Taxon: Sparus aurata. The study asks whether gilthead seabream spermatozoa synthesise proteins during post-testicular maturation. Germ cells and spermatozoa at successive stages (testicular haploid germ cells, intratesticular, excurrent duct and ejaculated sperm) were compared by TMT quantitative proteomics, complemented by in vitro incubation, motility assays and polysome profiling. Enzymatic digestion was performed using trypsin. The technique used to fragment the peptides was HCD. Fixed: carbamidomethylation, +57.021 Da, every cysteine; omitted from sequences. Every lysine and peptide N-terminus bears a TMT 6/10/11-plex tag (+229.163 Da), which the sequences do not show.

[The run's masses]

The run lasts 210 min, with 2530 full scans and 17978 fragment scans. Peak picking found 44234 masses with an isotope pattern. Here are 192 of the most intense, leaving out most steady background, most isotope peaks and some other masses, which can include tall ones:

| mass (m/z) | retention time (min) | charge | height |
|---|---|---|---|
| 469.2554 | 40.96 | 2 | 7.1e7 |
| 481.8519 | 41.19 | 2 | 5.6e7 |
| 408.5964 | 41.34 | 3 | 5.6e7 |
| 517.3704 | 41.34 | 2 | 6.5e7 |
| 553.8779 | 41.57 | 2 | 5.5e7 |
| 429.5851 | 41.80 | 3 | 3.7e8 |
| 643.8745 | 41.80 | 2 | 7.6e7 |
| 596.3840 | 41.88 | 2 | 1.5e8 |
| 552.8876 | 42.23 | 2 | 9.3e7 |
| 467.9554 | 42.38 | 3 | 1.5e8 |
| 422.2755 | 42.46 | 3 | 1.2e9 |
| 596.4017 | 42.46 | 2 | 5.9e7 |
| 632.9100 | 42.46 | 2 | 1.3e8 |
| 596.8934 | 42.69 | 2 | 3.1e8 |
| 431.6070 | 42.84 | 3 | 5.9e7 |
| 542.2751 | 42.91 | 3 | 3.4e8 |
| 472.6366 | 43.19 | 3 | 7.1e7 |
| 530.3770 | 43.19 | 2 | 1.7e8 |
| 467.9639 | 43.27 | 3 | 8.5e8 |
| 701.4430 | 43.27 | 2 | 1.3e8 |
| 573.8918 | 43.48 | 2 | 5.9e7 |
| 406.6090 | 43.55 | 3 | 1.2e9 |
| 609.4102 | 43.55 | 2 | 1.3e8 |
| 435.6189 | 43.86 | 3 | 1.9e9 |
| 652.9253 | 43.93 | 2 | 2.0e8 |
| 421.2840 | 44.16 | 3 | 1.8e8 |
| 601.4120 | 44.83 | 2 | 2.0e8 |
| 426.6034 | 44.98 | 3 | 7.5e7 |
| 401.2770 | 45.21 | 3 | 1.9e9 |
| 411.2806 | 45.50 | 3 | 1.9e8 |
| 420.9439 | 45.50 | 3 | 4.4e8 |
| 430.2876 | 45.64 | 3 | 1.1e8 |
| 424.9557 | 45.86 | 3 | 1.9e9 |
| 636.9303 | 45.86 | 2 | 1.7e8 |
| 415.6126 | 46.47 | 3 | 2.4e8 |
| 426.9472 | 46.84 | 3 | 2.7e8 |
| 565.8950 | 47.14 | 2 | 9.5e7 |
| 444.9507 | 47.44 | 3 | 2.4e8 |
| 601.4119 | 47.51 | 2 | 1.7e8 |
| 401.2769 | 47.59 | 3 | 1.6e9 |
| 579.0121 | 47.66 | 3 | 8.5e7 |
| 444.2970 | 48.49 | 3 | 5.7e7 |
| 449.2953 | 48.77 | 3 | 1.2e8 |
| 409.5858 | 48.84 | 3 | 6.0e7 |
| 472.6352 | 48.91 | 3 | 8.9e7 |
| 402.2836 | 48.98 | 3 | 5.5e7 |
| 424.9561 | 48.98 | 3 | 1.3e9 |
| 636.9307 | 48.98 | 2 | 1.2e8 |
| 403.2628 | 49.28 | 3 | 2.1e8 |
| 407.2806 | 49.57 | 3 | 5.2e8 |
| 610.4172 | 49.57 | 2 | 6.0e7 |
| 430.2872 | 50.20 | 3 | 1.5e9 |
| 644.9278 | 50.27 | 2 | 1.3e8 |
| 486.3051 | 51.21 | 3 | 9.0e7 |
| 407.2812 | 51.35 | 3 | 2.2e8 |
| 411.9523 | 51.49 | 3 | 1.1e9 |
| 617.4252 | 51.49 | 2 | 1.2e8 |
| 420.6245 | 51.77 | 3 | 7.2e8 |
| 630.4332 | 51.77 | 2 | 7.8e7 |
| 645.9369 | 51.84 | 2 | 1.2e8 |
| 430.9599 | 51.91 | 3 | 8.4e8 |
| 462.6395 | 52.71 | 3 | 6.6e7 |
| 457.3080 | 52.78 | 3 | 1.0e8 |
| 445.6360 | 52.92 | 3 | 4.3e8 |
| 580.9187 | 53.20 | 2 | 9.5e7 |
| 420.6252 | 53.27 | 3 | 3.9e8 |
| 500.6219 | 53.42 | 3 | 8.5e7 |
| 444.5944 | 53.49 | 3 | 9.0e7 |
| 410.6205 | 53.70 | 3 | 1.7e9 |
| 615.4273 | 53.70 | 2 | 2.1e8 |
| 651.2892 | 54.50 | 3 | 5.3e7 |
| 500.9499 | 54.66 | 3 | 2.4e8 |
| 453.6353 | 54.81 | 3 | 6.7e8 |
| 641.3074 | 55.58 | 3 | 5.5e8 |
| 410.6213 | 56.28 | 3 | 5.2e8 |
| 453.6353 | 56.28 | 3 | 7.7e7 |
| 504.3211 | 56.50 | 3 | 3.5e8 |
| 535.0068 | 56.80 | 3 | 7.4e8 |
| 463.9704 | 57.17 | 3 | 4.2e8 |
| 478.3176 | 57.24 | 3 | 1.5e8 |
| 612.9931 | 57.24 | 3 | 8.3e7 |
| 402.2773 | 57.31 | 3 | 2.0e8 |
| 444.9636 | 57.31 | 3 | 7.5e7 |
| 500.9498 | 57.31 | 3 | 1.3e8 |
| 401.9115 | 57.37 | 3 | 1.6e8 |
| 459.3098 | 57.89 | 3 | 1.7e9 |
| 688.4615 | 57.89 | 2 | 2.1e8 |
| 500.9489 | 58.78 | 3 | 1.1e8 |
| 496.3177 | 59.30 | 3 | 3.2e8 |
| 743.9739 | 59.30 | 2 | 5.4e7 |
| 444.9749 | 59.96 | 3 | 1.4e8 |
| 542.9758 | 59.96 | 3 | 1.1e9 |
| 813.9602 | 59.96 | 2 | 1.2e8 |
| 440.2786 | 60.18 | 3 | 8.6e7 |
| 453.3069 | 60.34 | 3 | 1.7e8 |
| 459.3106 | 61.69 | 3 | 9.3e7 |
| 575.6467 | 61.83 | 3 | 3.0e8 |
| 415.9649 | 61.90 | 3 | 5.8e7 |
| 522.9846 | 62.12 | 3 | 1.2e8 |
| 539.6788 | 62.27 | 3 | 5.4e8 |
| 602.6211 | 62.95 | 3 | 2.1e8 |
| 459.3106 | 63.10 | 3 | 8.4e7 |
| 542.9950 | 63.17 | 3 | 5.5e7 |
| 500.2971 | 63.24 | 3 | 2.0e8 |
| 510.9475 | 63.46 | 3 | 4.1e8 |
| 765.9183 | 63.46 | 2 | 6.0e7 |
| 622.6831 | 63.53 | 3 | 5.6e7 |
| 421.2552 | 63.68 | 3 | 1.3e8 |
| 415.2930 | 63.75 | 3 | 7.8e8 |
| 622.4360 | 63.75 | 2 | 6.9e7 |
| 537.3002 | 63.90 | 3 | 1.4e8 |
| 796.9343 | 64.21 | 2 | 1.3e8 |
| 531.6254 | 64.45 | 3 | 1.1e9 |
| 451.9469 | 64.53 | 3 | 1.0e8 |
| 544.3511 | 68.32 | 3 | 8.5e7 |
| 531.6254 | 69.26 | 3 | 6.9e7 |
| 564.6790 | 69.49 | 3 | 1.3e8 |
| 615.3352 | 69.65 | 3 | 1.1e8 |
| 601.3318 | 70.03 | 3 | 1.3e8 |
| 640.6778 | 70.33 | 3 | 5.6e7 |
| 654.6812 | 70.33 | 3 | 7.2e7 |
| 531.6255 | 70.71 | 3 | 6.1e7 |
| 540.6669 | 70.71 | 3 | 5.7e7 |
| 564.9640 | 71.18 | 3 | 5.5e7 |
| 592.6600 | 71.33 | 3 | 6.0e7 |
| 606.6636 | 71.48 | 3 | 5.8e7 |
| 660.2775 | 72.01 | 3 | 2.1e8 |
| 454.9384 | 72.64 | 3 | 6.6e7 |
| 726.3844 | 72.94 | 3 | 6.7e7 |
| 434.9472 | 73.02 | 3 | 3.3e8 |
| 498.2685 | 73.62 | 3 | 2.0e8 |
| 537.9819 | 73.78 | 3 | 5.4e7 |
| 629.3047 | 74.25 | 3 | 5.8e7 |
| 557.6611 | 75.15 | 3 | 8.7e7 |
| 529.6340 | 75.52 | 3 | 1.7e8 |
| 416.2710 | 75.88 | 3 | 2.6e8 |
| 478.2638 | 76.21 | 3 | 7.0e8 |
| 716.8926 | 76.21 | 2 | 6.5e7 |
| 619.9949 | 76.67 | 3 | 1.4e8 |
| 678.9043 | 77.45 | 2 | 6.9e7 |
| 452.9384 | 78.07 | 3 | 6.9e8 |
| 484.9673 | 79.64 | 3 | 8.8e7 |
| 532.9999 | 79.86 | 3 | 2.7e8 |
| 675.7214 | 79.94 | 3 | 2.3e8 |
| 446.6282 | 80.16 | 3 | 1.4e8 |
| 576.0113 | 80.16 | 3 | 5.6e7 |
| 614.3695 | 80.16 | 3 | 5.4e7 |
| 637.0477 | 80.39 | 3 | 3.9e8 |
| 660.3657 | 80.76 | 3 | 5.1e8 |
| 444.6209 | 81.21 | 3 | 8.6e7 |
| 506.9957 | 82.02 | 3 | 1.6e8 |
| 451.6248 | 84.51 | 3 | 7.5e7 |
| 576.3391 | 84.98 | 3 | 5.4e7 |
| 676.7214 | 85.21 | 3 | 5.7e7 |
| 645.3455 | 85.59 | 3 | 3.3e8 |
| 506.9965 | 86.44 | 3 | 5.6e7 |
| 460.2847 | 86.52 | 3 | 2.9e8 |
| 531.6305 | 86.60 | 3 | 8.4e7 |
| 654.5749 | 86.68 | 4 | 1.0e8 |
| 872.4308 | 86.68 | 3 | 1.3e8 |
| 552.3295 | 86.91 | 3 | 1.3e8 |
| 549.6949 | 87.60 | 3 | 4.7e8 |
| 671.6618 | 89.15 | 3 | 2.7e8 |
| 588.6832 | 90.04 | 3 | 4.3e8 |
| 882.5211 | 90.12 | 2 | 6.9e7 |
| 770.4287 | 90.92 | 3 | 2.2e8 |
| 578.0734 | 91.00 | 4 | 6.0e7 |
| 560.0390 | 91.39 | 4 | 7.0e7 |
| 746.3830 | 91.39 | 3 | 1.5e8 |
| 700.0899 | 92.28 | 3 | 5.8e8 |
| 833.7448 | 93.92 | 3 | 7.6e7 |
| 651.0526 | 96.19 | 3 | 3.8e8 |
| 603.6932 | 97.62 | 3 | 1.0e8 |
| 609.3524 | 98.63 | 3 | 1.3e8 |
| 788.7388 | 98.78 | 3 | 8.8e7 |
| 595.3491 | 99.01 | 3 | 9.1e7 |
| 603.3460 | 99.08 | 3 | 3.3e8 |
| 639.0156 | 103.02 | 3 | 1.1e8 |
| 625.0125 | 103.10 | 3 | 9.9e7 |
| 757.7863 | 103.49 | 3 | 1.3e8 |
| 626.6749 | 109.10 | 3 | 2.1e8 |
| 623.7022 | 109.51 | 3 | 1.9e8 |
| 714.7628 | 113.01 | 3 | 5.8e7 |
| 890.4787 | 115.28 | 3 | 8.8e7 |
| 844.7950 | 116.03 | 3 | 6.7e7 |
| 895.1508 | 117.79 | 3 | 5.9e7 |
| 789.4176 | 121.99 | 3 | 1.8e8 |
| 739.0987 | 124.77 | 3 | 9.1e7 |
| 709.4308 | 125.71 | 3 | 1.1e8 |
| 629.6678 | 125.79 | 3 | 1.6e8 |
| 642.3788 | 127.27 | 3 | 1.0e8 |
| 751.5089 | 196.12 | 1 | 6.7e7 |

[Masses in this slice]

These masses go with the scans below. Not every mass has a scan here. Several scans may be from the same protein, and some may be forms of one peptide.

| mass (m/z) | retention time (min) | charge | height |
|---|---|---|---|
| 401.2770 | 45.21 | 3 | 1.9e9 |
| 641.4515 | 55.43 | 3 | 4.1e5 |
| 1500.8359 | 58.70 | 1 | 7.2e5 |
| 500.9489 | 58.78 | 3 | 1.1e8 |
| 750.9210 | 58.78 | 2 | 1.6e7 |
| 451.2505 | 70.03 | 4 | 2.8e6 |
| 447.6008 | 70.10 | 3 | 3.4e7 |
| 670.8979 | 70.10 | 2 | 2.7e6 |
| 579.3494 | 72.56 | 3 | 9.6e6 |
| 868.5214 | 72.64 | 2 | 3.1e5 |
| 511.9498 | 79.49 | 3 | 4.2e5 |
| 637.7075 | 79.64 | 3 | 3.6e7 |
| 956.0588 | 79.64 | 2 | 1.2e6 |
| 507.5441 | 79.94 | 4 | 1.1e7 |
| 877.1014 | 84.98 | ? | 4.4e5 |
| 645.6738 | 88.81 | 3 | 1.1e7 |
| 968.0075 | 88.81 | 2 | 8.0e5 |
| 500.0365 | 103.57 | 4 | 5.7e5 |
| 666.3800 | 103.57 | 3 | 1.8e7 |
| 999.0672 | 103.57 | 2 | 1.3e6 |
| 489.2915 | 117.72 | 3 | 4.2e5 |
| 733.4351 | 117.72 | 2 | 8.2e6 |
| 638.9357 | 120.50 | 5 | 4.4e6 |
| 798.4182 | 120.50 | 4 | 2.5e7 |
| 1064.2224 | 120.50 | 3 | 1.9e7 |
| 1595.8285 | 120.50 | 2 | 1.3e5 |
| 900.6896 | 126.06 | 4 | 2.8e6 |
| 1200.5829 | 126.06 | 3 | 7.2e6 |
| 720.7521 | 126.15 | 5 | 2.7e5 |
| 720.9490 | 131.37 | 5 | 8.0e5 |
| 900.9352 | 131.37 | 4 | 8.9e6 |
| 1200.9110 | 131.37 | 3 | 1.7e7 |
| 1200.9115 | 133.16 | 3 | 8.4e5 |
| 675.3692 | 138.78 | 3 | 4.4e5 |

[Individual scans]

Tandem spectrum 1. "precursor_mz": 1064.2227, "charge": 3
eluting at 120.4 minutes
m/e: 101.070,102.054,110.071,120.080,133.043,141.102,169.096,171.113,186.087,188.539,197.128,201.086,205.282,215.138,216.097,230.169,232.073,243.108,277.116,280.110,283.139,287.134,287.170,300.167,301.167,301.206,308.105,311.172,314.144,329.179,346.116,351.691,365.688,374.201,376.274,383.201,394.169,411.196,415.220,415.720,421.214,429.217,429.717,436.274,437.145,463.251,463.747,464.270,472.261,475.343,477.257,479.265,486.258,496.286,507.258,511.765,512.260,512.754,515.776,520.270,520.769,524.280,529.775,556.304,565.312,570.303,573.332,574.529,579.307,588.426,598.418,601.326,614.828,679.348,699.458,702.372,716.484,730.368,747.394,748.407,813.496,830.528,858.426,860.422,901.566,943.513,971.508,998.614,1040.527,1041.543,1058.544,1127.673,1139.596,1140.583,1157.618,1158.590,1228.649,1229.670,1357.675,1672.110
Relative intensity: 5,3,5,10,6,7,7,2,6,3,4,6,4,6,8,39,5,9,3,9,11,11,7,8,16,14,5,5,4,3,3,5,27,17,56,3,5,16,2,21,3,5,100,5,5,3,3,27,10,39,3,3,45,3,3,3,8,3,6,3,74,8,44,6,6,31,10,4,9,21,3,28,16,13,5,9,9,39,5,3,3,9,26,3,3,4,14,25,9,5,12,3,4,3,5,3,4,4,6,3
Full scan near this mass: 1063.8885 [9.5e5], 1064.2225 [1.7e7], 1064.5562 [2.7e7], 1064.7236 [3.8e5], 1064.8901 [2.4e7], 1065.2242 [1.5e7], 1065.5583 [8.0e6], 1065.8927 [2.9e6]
Candidate sequences:
* AYHEQLSVAEITNACFEPANQLVK	99%
Explained peaks:
y1: 376.27
y2: 475.34
y3: 588.43
y4: 716.48
y5: 830.53
y6: 901.57
y7: 998.61
b1: 301.21
b2: 464.27
b3: 601.33
b3++: 301.17
b4: 730.37
b4++: 365.69
b5: 858.43
b5++: 429.72
b6: 971.51
b6++: 486.26
b7: 1058.54
b7++: 529.78
b8: 1157.62
b8++: 579.31
b9: 1228.65
b9++: 614.83
b10++: 679.35
y4-NH3: 699.46
y5-NH3: 813.50
b6-H2O++: 477.26
b7-H2O: 1040.53
b7-H2O++: 520.77
b8-H2O: 1139.60
b8-NH3: 1140.58
b8-H2O++: 570.30
a2: 436.27
a3: 573.33
a4: 702.37
a6: 943.51
int(PA-CO): 141.10
int(PA): 169.10
int(VA): 171.11
int(NA): 186.09
int(IT-H2O): 197.13
int(AE): 201.09
int(IT): 215.14
int(TN): 216.10
int(AC): 232.07
int(NQ): 243.11
int(FE): 277.12
int(CF-CO): 280.11
int(PAN): 283.14
int(TNA): 287.13
int(CF): 308.11
int(QLS-H2O): 311.17
int(ANQ): 314.14
int(QLS): 329.18
int(NAC): 346.12
int(PANQ): 411.20
int(AEIT): 415.22
int(CFE): 437.15
int(PANQL): 524.28
imm Q: 101.07
imm E: 102.05
imm H: 110.07
imm F: 120.08
imm C(cam): 133.04
tag ion: 230.17
b7-H2O isotope: 1041.54
b9 isotope: 1229.67

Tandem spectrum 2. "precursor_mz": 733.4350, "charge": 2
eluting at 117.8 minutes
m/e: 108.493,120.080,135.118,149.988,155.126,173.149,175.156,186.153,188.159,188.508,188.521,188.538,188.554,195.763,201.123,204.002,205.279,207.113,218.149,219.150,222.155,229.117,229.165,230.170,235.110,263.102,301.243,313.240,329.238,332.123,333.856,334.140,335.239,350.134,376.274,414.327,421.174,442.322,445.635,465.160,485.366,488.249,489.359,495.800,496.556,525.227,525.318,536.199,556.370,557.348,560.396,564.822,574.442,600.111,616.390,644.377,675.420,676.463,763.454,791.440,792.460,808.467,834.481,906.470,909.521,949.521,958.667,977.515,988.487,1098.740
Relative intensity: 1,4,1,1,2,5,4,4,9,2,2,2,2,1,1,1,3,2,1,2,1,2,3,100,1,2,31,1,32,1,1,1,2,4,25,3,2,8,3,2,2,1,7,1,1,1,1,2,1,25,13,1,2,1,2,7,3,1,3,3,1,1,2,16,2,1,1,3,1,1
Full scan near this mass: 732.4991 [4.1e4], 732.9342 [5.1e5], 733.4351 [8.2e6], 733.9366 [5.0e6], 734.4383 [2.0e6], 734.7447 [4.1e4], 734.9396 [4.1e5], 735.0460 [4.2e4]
Candidate sequences:
* VLDSFDAIK	99%
Explained peaks:
y1: 376.27
y2: 489.36
y3: 560.40
y4: 675.42
y6: 909.52
b1: 329.24
b2: 442.32
b3: 557.35
b4: 644.38
b5: 791.44
b6: 906.47
b7: 977.52
a1: 301.24
a2: 414.33
a4: 616.39
a5: 763.45
a7: 949.52
int(LD-CO): 201.12
int(SF-CO): 207.11
int(LD): 229.12
int(SF): 235.11
int(FD): 263.10
int(DSF-H2O): 332.12
int(FDA): 334.14
int(DSF): 350.13
int(SFDA): 421.17
int(DSFD): 465.16
imm F: 120.08
tag ion: 230.17

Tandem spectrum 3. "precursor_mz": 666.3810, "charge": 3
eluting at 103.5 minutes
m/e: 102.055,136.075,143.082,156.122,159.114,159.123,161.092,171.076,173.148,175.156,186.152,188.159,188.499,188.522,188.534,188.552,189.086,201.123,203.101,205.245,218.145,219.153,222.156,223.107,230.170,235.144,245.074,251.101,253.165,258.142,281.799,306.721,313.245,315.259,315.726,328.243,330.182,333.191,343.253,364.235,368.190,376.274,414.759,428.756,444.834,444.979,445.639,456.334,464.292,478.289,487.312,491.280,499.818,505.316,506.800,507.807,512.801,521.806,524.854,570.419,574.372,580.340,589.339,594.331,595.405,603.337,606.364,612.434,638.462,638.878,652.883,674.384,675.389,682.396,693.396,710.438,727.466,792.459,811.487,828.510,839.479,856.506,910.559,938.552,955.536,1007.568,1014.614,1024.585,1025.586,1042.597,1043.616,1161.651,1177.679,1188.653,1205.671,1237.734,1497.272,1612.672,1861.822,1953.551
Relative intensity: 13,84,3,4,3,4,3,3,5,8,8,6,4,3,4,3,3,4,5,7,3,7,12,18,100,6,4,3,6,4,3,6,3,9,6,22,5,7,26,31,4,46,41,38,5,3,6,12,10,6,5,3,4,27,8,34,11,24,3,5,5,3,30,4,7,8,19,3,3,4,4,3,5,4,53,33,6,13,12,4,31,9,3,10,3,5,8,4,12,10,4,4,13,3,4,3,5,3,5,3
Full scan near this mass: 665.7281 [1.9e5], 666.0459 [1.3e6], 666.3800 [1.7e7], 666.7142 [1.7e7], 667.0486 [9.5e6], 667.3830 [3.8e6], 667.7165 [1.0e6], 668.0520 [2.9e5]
Candidate sequences:
* LLRDEVSYVSTEK	99%
Explained peaks:
y1: 376.27
y2: 505.32
y2++: 253.17
y3: 606.36
y4: 693.40
y5: 792.46
y6: 955.54
b1: 343.25
b2: 456.33
b3: 612.43
b3++: 306.72
b4: 727.47
b4++: 364.24
b5: 856.51
b5++: 428.76
b6++: 478.29
b7: 1042.60
b7++: 521.81
b8: 1205.67
b8++: 603.34
y2-H2O: 487.31
y3-NH3: 589.34
y4-H2O: 675.39
b3-NH3: 595.41
b4-NH3: 710.44
b5-NH3: 839.48
b6-NH3: 938.55
b7-H2O: 1024.59
b7-NH3: 1025.59
b7-H2O++: 512.80
b8-NH3: 1188.65
b8-H2O++: 594.33
a1: 315.26
a5: 828.51
a7: 1014.61
a8: 1177.68
int(ST-CO): 161.09
int(ST-H2O): 171.08
int(ST): 189.09
int(SY-CO): 223.11
int(DE): 245.07
int(SY): 251.10
imm E: 102.06
imm Y: 136.08
tag ion: 230.17
b7 isotope: 1043.62

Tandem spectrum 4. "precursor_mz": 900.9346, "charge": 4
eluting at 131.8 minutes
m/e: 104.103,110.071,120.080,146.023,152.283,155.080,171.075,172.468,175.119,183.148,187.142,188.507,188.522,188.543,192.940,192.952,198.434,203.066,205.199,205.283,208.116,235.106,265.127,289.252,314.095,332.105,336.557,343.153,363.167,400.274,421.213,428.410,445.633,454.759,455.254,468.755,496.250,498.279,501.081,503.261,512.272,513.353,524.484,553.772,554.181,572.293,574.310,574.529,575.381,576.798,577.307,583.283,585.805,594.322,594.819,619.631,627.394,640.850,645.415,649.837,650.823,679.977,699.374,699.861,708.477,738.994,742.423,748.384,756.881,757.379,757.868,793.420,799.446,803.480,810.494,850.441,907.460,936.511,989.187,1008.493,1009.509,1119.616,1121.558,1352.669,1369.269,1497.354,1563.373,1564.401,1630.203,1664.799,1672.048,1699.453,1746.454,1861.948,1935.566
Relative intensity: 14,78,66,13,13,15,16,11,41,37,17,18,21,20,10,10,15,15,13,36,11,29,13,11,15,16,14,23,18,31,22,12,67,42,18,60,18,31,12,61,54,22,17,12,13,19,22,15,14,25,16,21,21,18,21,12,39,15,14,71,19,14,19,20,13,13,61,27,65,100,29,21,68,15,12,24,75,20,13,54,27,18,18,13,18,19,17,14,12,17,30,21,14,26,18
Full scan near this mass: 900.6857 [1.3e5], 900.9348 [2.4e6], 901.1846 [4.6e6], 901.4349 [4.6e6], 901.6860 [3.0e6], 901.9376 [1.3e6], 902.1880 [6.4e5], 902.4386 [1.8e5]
Candidate sequences:
* GILNN[Deamidated]GHSFQVDFVDDTDSSTLTGGPISGTYR	98%
Explained peaks:
y1: 175.12
y4: 496.25
y5: 583.28
y7: 793.42
y8: 850.44
y9: 907.46
y10: 1008.49
b2: 400.27
b3: 513.35
b4: 627.39
b5: 742.42
b6: 799.45
b7: 936.51
b7++: 468.76
b8++: 512.27
b9++: 585.81
b10++: 649.84
b11++: 699.37
b12++: 756.88
y3-H2O: 421.21
b8-H2O++: 503.26
b9-H2O++: 576.80
b9-NH3++: 577.31
b12-NH3++: 748.38
int(GP): 155.08
int(DS): 203.07
int(SF): 235.11
int(DDT-H2O): 314.10
int(DDT): 332.11
int(SFQ): 363.17
imm H: 110.07
imm F: 120.08
b12++ isotope: 757.38
b12++ 2nd isotope: 757.87
y10 isotope: 1009.51

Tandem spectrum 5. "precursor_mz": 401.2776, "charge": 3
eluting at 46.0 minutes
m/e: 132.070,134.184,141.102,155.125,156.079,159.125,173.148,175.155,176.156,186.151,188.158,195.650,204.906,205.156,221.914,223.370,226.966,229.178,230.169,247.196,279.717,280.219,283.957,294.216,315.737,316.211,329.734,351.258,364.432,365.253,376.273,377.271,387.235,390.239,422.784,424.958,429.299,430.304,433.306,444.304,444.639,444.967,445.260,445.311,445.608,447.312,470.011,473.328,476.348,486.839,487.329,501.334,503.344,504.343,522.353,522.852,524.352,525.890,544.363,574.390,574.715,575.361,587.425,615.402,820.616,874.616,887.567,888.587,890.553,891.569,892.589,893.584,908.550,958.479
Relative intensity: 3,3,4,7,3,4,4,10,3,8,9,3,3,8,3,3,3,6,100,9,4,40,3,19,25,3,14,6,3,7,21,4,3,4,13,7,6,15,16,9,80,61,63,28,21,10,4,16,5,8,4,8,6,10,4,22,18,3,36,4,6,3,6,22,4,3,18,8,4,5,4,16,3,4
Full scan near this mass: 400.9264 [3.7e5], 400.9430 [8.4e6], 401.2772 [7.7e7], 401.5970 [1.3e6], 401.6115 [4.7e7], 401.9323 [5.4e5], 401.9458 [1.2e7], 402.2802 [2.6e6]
Candidate sequences: not identified

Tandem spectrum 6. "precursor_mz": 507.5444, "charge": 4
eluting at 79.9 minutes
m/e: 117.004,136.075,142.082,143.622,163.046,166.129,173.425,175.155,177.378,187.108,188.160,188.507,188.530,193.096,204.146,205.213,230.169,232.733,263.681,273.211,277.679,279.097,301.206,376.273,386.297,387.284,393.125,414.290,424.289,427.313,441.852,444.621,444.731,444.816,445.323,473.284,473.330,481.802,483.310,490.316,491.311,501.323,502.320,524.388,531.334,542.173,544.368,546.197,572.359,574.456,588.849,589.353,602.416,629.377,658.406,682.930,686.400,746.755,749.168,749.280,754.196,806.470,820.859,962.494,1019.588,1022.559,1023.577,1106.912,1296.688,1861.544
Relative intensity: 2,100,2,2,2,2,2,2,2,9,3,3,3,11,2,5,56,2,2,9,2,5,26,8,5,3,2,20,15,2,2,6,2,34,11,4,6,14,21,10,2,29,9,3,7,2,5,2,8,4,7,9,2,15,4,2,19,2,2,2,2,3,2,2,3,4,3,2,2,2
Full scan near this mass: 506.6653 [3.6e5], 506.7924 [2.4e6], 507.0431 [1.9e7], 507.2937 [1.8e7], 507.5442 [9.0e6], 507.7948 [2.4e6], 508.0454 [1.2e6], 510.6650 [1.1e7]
Candidate sequences:
* ALSAGGYDVDKNK isolated at M+2	99%
Explained peaks:
y1: 376.27
y2: 490.32
y3++: 424.29
y4++: 481.80
y5++: 531.33
y6++: 588.85
b1: 301.21
b2: 414.29
b3: 501.32
b4: 572.36
b5: 629.38
b6: 686.40
y2-NH3: 473.28
b3-H2O: 483.31
a1: 273.21
a2: 386.30
a3: 473.33
a4: 544.37
a6: 658.41
int(YD): 279.10
imm Y: 136.08
tag ion: 230.17
y2 isotope: 491.31
b3 isotope: 502.32
y6++ isotope: 589.35

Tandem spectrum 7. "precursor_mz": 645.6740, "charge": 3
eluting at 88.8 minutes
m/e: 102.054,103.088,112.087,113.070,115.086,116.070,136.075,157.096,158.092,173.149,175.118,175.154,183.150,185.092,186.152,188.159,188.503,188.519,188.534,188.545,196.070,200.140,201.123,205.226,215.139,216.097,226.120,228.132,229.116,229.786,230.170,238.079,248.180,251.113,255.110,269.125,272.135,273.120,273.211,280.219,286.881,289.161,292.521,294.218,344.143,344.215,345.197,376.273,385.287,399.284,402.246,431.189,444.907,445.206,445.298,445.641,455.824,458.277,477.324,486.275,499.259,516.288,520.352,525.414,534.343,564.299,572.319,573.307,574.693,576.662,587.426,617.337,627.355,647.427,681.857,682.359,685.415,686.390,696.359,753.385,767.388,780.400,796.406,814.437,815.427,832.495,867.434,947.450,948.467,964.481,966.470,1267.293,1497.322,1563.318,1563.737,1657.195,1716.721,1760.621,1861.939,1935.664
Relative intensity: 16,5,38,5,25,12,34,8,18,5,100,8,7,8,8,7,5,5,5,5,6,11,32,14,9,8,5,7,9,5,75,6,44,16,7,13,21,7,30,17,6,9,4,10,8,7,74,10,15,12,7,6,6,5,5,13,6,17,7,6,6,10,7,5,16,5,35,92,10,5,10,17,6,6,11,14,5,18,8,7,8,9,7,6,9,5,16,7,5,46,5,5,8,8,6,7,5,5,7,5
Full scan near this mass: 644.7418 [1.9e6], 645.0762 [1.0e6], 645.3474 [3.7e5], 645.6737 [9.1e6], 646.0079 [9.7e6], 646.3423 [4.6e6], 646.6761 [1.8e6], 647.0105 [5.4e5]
Candidate sequences:
* N[Deamidated]LDIERPSYTNLNR	98%
Explained peaks:
y1: 175.12
y2: 289.16
y3: 402.25
y4: 516.29
y5: 617.34
y6: 780.40
y7: 867.43
y8: 964.48
y11++: 681.86
b1: 345.20
b2: 458.28
b3: 573.31
b4: 686.39
b5: 815.43
b6++: 486.28
b11++: 767.39
y1-NH3: 158.09
y2-NH3: 272.14
y4-NH3: 499.26
y8-NH3: 947.45
imm E: 102.05
imm R-NH3: 112.09
imm Y: 136.08
tag ion: 230.17
y11++ isotope: 682.36
y8-NH3 isotope: 948.47

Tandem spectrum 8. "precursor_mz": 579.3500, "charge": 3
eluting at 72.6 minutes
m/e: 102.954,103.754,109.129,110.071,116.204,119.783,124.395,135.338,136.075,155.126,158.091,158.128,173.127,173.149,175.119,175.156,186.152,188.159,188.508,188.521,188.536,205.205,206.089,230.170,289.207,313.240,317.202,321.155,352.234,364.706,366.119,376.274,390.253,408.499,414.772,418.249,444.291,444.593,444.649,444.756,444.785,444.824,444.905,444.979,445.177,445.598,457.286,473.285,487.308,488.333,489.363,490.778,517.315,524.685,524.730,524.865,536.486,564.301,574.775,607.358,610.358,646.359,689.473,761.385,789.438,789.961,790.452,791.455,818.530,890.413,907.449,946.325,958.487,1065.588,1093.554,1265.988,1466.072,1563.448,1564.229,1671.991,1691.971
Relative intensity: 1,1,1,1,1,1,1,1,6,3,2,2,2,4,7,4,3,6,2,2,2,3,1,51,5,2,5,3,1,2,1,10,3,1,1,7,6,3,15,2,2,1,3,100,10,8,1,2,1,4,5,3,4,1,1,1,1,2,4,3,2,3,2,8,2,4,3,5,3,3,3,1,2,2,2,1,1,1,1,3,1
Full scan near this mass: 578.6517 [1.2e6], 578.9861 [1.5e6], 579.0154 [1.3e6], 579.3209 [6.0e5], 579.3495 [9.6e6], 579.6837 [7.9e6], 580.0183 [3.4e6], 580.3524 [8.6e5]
Candidate sequences:
* STVEDEKLK	99%
Explained peaks:
y1: 376.27
y2: 489.36
y4++: 488.33
y6++: 610.36
b1: 317.20
b2: 418.25
b3: 517.32
b4: 646.36
b5: 761.39
a1: 289.21
a2: 390.25
tag ion: 230.17

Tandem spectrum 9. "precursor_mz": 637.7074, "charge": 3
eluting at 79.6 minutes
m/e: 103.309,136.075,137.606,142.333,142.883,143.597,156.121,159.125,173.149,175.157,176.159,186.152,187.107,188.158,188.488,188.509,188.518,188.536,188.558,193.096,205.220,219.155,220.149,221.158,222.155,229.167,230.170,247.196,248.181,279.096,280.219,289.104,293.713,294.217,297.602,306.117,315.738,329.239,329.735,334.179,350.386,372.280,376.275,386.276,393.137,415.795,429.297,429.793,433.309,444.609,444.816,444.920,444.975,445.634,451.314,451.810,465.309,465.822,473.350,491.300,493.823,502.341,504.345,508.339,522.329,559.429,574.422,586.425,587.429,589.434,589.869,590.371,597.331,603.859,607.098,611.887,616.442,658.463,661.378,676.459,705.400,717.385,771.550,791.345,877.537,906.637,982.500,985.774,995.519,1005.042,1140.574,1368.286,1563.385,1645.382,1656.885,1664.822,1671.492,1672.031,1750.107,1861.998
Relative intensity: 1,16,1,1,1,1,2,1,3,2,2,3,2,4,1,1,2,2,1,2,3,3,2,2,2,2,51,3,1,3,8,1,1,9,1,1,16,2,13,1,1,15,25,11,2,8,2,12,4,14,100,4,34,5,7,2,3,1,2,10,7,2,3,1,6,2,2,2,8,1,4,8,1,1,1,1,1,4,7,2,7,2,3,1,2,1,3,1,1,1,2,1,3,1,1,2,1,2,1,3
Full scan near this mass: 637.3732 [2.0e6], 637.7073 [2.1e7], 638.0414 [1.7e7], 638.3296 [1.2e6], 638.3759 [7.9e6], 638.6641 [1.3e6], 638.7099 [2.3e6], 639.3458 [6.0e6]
Candidate sequences:
* KALSAGGYDVDK	99%
Explained peaks:
y1: 376.28
y2: 491.30
y3: 590.37
y4: 705.40
y7: 982.50
y9: 1140.57
b1: 587.43
b1++: 294.22
b2: 658.46
b2++: 329.74
b3: 771.55
b3++: 386.28
b4++: 429.79
b5++: 465.31
b6++: 493.82
b7++: 522.33
b8++: 603.86
b9++: 661.38
a1: 559.43
int(GGYD): 393.14
imm Y: 136.08
tag ion: 230.17

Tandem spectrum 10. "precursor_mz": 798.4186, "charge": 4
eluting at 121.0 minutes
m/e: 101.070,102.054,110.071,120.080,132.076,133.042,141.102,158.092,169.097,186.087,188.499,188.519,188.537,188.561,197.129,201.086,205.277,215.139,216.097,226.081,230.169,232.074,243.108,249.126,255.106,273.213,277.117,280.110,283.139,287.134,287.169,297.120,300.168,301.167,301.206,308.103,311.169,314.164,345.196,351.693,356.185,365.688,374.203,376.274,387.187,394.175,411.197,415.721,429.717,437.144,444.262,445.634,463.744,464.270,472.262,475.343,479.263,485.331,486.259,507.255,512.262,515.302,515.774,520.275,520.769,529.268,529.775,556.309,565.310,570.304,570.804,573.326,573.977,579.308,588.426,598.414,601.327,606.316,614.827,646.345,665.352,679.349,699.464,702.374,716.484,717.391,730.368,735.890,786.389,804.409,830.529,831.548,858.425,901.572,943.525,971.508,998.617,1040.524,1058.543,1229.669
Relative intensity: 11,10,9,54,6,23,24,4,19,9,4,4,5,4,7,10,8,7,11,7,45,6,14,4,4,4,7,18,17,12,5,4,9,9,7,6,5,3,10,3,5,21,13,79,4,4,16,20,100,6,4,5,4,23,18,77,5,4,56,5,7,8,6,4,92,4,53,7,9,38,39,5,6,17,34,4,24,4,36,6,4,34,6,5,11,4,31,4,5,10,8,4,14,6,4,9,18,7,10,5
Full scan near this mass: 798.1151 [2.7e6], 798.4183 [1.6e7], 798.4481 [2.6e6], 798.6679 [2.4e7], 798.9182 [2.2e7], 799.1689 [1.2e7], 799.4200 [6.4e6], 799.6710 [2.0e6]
Same neutral mass as scan 1, in a different charge state. The peaks in common include scan 1's b10++, y1, y2, y3, y4, y5, y6 and y7.
Candidate sequences:
* AYHEQLSVAEITNACFEPANQLVK	99%
Explained peaks:
y1: 376.27
y2: 475.34
y3: 588.43
y4: 716.48
y5: 830.53
y6: 901.57
y7: 998.62
b1: 301.21
b2: 464.27
b3: 601.33
b3++: 301.17
b4: 730.37
b4++: 365.69
b5: 858.43
b5++: 429.72
b6: 971.51
b6++: 486.26
b7: 1058.54
b7++: 529.78
b8++: 579.31
b9++: 614.83
b10++: 679.35
b11++: 735.89
y4-NH3: 699.46
b7-H2O: 1040.52
b7-H2O++: 520.77
b8-H2O++: 570.30
b9-NH3++: 606.32
a1: 273.21
a3: 573.33
a4: 702.37
a6: 943.53
int(PA-CO): 141.10
int(NA-CO): 158.09
int(PA): 169.10
int(NA): 186.09
int(IT-H2O): 197.13
int(AE): 201.09
int(IT): 215.14
int(TN): 216.10
int(AC): 232.07
int(NQ): 243.11
int(FE-CO): 249.13
int(FE): 277.12
int(CF-CO): 280.11
int(PAN): 283.14
int(TNA): 287.13
int(CF): 308.10
int(SVAE): 387.19
int(PANQ): 411.20
int(CFE): 437.14
imm Q: 101.07
imm E: 102.05
imm H: 110.07
imm F: 120.08
imm C(cam): 133.04
tag ion: 230.17
b8-H2O++ isotope: 570.80

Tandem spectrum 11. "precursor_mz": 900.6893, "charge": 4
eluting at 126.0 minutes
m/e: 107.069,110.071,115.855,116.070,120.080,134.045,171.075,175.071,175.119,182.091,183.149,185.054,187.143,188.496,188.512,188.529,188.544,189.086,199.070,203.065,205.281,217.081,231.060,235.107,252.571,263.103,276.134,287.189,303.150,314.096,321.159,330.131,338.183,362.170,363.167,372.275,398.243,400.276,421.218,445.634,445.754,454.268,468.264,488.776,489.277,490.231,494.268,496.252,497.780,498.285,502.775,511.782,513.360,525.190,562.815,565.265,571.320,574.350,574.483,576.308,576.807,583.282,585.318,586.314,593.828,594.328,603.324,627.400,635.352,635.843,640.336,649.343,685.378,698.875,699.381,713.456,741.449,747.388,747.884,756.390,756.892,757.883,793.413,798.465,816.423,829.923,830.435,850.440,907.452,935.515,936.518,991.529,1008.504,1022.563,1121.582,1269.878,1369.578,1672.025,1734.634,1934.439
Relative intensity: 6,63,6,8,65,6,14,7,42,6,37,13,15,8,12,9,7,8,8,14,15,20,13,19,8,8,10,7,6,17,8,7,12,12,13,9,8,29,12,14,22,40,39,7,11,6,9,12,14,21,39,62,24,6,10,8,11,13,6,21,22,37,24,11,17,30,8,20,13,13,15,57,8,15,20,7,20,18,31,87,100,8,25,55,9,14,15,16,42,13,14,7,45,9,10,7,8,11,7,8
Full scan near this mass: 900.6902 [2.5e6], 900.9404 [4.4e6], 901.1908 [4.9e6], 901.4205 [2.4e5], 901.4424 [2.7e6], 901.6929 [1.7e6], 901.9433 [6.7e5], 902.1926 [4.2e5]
Against scan 4, this peptide measures about 0.98 Da lighter. Recurring here: that scan's b4, y1, y4, y5, y7, y8, y9 and y10. Shifted by that mass, divided by the ion's charge: that scan's b5 to 741.45, b6 to 798.47, b7 to 935.52, b7++ to 468.26, b8++ to 511.78.
Candidate sequences:
* GILNNGHSFQVDFVDDTDSSTLTGGPISGTYR	98%
Explained peaks:
y1: 175.12
y2: 338.18
y4: 496.25
y5: 583.28
y7: 793.41
y8: 850.44
y9: 907.45
y10: 1008.50
y11: 1121.58
b1: 287.19
b2: 400.28
b3: 513.36
b4: 627.40
b5: 741.45
b6: 798.47
b7: 935.52
b7++: 468.26
b8: 1022.56
b8++: 511.78
b9++: 585.32
b10++: 649.34
b11++: 698.88
b12++: 756.39
b13++: 829.92
y2-NH3: 321.16
y3-H2O: 421.22
y5-H2O: 565.27
y12-NH3++: 603.32
b8-H2O++: 502.78
b9-H2O++: 576.31
b9-NH3++: 576.81
b10-H2O++: 640.34
b12-H2O++: 747.39
b12-NH3++: 747.88
a2: 372.28
a5: 713.46
int(ST-H2O): 171.08
int(SS): 175.07
int(DS-H2O): 185.05
int(ST): 189.09
int(DT-H2O): 199.07
int(DS): 203.07
int(DT): 217.08
int(DD): 231.06
int(SF): 235.11
int(DF): 263.10
int(FQ): 276.13
int(VDD): 330.13
int(VDF): 362.17
int(SFQ): 363.17
int(FQVD): 490.23
imm H: 110.07
imm F: 120.08
b11++ isotope: 699.38
b12++ isotope: 756.89
b13++ isotope: 830.44
b7 isotope: 936.52

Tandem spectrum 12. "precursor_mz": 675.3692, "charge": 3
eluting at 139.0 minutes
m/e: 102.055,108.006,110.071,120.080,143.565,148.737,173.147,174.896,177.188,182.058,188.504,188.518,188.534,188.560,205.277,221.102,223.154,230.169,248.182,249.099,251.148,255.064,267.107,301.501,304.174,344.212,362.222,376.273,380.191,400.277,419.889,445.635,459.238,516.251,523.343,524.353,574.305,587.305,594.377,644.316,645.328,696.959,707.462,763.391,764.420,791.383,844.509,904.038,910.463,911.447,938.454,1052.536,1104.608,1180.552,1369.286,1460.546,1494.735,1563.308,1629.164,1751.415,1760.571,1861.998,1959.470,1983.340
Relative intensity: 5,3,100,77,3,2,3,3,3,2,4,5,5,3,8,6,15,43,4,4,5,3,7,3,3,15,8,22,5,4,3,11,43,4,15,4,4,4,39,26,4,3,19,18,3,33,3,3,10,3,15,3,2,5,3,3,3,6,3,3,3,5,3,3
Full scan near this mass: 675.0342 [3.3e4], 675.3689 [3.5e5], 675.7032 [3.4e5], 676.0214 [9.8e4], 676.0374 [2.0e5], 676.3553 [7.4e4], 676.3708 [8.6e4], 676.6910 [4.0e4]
Candidate sequences:
* NN[Deamidated]GAGFFLEHLAFK	99%
Explained peaks:
y1: 376.27
y2: 523.34
y3: 594.38
y4: 707.46
y5: 844.51
b1: 344.21
b2: 459.24
b3: 516.25
b4: 587.31
b5: 644.32
b6: 791.38
b7: 938.45
a6: 763.39
a7: 910.46
int(HL-CO): 223.15
int(EH-H2O): 249.10
int(HL): 251.15
int(EH): 267.11
int(LEH): 380.19
imm E: 102.06
imm H: 110.07
imm F: 120.08
tag ion: 230.17
y2 isotope: 524.35
b5 isotope: 645.33

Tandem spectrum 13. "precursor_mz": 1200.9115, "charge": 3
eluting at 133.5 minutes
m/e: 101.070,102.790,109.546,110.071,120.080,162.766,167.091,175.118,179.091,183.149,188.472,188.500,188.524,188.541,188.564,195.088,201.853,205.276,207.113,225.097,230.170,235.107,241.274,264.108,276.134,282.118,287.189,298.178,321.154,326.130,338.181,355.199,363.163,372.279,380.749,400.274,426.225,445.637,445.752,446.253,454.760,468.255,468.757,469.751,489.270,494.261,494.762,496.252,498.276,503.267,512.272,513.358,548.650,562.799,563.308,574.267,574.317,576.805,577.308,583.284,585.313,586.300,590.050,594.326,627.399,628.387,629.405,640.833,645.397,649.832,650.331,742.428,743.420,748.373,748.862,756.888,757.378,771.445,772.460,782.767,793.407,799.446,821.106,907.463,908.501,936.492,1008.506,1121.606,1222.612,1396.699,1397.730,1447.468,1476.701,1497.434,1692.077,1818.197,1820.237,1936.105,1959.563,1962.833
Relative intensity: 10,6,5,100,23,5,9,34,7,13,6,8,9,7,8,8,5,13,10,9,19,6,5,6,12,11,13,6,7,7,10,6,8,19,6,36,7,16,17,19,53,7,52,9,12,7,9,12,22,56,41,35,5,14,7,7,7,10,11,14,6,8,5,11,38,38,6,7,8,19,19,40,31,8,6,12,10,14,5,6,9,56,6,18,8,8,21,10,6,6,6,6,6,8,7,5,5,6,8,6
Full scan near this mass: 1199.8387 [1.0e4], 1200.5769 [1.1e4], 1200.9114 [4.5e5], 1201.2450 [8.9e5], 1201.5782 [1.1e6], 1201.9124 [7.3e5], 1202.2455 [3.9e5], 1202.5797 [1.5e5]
Same neutral mass as scan 4, at another charge, but 2 min later. Recurring here: that scan's b10++, b12++, y1, y4, y5, y7, y9 and y10.
Candidate sequences:
* GILNN[Deamidated]GHSFQVDFVDDTDSSTLTGGPISGTYR	85%
* GILN[Deamidated]NGHSFQVDFVDDTDSSTLTGGPISGTYR	15%
The fragments leave the site open.
Explained peaks (best match):
y1: 175.12
y2: 338.18
y4: 496.25
y5: 583.28
y7: 793.41
y9: 907.46
y10: 1008.51
y11: 1121.61
y14: 1396.70
b1: 287.19
b2: 400.27
b3: 513.36
b4: 627.40
b5: 742.43
b6: 799.45
b7: 936.49
b7++: 468.76
b8++: 512.27
b10++: 649.83
b11: 1397.73
b12++: 756.89
y2-NH3: 321.15
b8-H2O++: 503.27
b9-H2O++: 576.81
b10-H2O++: 640.83
b12-NH3++: 748.37
a2: 372.28
a6: 771.45
a7: 908.50
int(GH-CO): 167.09
int(GH): 195.09
int(SF-CO): 207.11
int(HS): 225.10
int(SF): 235.11
int(GHS-H2O): 264.11
int(FQ): 276.13
int(GHS): 282.12
int(PIS): 298.18
int(GPIS): 355.20
int(SFQ): 363.16
imm Q: 101.07
imm H: 110.07
imm F: 120.08
tag ion: 230.17
b9-H2O++ isotope: 577.31
b10++ isotope: 650.33
b5 isotope: 743.42
b12-NH3++ isotope: 748.86
b12++ isotope: 757.38
a6 isotope: 772.46

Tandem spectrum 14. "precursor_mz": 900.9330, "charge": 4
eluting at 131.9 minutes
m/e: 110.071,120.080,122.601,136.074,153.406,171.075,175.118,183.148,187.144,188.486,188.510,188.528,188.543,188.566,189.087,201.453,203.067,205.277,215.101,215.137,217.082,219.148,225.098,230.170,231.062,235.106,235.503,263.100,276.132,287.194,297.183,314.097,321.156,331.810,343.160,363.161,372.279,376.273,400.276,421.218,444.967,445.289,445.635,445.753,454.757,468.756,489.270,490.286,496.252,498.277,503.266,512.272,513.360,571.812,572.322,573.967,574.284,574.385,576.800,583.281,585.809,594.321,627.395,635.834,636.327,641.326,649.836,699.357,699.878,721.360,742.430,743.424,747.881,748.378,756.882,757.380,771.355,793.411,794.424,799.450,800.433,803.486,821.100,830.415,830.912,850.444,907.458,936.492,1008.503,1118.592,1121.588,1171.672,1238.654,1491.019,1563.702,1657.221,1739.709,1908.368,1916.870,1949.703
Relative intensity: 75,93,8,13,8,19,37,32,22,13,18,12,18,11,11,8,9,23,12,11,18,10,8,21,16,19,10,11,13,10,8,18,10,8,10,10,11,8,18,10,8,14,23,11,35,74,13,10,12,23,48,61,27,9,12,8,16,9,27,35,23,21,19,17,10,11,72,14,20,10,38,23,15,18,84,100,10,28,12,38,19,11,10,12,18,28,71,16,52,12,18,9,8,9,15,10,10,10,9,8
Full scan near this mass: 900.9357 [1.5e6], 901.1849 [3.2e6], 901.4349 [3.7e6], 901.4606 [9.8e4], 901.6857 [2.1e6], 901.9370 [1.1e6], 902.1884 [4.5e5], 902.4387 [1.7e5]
The same precursor as scan 4 and at about the same time. The peaks in common include that scan's b12++, y1, y4, y5, y7, y8, y9 and y10.
Candidate sequences:
* GILNN[Deamidated]GHSFQVDFVDDTDSSTLTGGPISGTYR	98%
Explained peaks:
y1: 175.12
y4: 496.25
y5: 583.28
y7: 793.41
y8: 850.44
y9: 907.46
y10: 1008.50
y11: 1121.59
b1: 287.19
b2: 400.28
b3: 513.36
b4: 627.40
b5: 742.43
b6: 799.45
b7: 936.49
b7++: 468.76
b8++: 512.27
b9++: 585.81
b10++: 649.84
b11++: 699.36
b12++: 756.88
b13++: 830.42
y2-NH3: 321.16
y3-H2O: 421.22
b8-H2O++: 503.27
b9-H2O++: 576.80
b10-NH3++: 641.33
b12-H2O++: 747.88
b12-NH3++: 748.38
a2: 372.28
int(ST-H2O): 171.08
int(TL-CO): 187.14
int(ST): 189.09
int(DS): 203.07
int(VD): 215.10
int(TL): 215.14
int(DT): 217.08
int(HS): 225.10
int(DD): 231.06
int(SF): 235.11
int(DF): 263.10
int(FQ): 276.13
int(LNN[Deamidated]): 343.16
int(SFQ): 363.16
imm H: 110.07
imm F: 120.08
imm Y: 136.07
tag ion: 230.17
b5 isotope: 743.42
b12++ isotope: 757.38
y7 isotope: 794.42
b13++ isotope: 830.91

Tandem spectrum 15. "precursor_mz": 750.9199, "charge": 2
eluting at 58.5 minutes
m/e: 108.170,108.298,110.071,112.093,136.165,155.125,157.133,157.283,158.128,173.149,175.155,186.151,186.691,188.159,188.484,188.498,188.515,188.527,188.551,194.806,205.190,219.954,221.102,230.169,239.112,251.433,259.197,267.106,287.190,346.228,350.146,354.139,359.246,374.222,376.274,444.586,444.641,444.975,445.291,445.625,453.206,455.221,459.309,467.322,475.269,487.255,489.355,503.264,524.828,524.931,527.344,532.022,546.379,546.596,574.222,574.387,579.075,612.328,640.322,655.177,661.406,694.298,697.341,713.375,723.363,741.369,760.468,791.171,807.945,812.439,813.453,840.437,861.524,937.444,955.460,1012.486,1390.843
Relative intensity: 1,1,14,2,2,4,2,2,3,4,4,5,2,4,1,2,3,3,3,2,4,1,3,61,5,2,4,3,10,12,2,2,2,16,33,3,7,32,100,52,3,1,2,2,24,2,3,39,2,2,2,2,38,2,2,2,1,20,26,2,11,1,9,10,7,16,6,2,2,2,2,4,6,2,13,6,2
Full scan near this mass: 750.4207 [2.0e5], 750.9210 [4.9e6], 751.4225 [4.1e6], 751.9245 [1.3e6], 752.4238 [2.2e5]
Candidate sequences:
* GSEHTVN[Deamidated]GIK	99%
Explained peaks:
y1: 376.27
y2: 489.36
y3: 546.38
y4: 661.41
y5: 760.47
y6: 861.52
b1: 287.19
b2: 374.22
b3: 503.26
b4: 640.32
b5: 741.37
b6: 840.44
b7: 955.46
b8: 1012.49
y1-NH3: 359.25
b5-H2O: 723.36
b7-H2O: 937.44
a1: 259.20
a2: 346.23
a3: 475.27
a4: 612.33
a5: 713.38
a6: 812.44
int(HT-H2O): 221.10
int(HT): 239.11
int(EH): 267.11
int(SEH): 354.14
int(HTVN[Deamidated]): 453.21
imm H: 110.07
tag ion: 230.17
a6 isotope: 813.45

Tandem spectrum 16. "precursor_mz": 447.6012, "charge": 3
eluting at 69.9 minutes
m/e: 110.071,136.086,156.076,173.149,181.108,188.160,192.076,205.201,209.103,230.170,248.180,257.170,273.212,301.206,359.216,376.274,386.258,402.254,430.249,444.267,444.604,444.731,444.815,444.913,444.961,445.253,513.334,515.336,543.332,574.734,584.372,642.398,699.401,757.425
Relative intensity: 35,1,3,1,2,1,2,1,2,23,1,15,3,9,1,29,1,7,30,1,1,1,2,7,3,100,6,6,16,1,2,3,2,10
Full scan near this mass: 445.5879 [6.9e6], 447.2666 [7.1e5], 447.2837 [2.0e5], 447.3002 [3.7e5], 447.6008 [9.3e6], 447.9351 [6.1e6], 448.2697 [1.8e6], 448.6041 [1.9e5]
Candidate sequences:
* AELVDAHK	99%
Explained peaks:
y1: 376.27
y2: 513.33
y2++: 257.17
y3: 584.37
y4: 699.40
b1: 301.21
b2: 430.25
b3: 543.33
b4: 642.40
b5: 757.43
a1: 273.21
a2: 402.25
a3: 515.34
int(AH-CO): 181.11
int(AH): 209.10
imm H: 110.07
tag ion: 230.17

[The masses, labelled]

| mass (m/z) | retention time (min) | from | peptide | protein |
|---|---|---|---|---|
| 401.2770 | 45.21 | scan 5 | unlabelled | - |
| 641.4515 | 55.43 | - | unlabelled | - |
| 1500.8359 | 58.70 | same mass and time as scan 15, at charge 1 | GSEHTVN[Deamidated]GIK | cahz |
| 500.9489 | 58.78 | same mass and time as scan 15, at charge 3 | GSEHTVN[Deamidated]GIK | cahz |
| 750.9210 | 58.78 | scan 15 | GSEHTVN[Deamidated]GIK | cahz |
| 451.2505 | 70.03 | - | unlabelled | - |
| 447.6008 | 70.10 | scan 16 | AELVDAHK | SPATA18 |
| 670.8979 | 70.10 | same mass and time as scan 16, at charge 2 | AELVDAHK | SPATA18 |
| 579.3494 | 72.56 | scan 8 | STVEDEKLK | a variant or close relative of HSPA8 |
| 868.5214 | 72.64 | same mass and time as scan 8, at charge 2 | STVEDEKLK | a variant or close relative of HSPA8 |
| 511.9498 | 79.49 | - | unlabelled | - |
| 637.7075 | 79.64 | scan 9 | KALSAGGYDVDK | Histone H1 (A0A671TIL1) |
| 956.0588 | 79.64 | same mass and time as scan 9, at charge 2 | KALSAGGYDVDK | Histone H1 (A0A671TIL1) |
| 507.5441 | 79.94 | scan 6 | ALSAGGYDVDKNK isolated at M+2 | Histone H1 (A0A671TIL1) |
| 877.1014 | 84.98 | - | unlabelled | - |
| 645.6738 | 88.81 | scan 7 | N[Deamidated]LDIERPSYTNLNR | Tubulin alpha chain (A0A671UZ00) |
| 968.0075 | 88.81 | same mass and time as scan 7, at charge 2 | N[Deamidated]LDIERPSYTNLNR | Tubulin alpha chain (A0A671UZ00) |
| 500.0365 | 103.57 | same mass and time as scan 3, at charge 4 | LLRDEVSYVSTEK | SPATA18 |
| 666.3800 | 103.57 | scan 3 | LLRDEVSYVSTEK | SPATA18 |
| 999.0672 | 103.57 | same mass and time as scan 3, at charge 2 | LLRDEVSYVSTEK | SPATA18 |
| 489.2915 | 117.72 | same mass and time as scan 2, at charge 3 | VLDSFDAIK | cahz |
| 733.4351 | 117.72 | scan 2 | VLDSFDAIK | cahz |
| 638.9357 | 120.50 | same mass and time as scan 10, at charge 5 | AYHEQLSVAEITNACFEPANQLVK | Tubulin alpha chain (A0A671UZ00) |
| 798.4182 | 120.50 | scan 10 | AYHEQLSVAEITNACFEPANQLVK | Tubulin alpha chain (A0A671UZ00) |
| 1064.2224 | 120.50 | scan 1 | AYHEQLSVAEITNACFEPANQLVK | Tubulin alpha chain (A0A671UZ00) |
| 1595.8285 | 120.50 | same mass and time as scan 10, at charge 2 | AYHEQLSVAEITNACFEPANQLVK | Tubulin alpha chain (A0A671UZ00) |
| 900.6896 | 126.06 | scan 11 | GILNNGHSFQVDFVDDTDSSTLTGGPISGTYR | cahz |
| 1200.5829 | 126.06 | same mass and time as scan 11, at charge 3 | GILNNGHSFQVDFVDDTDSSTLTGGPISGTYR | cahz |
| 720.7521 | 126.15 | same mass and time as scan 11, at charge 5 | GILNNGHSFQVDFVDDTDSSTLTGGPISGTYR | cahz |
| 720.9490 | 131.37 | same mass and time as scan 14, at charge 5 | GILNN[Deamidated]GHSFQVDFVDDTDSSTLTGGPISGTYR | cahz |
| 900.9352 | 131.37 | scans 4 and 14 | GILNN[Deamidated]GHSFQVDFVDDTDSSTLTGGPISGTYR | cahz |
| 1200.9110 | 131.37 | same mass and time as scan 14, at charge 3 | GILNN[Deamidated]GHSFQVDFVDDTDSSTLTGGPISGTYR | cahz |
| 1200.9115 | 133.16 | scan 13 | GILNN[Deamidated]GHSFQVDFVDDTDSSTLTGGPISGTYR (site uncertain) | cahz |
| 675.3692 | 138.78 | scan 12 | NN[Deamidated]GAGFFLEHLAFK | UQCRC1 |

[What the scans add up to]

- Scans 1, 7 and 10: 2 peptides of Tubulin alpha chain (LOC115585219, A0A671UZ00). These scans cover residues 244-257 and 309-332 of its 478 residues.
- Scans 2, 4, 11, 13, 14 and 15: 3 peptides of Carbonic anhydrase (cahz, A0A671VMP8). These scans cover residues 58-89, 104-113 and 159-167 of its 273 residues.
- Scans 3 and 16: 2 peptides of Mitochondria-eating protein (SPATA18, A0A671YB77). These scans cover residues 142-149 and 202-214 of its 491 residues.
- Scans 6 and 9: 2 peptides of Histone H1 (A0A671TIL1). These scans cover residues 54-67 of its 206 residues.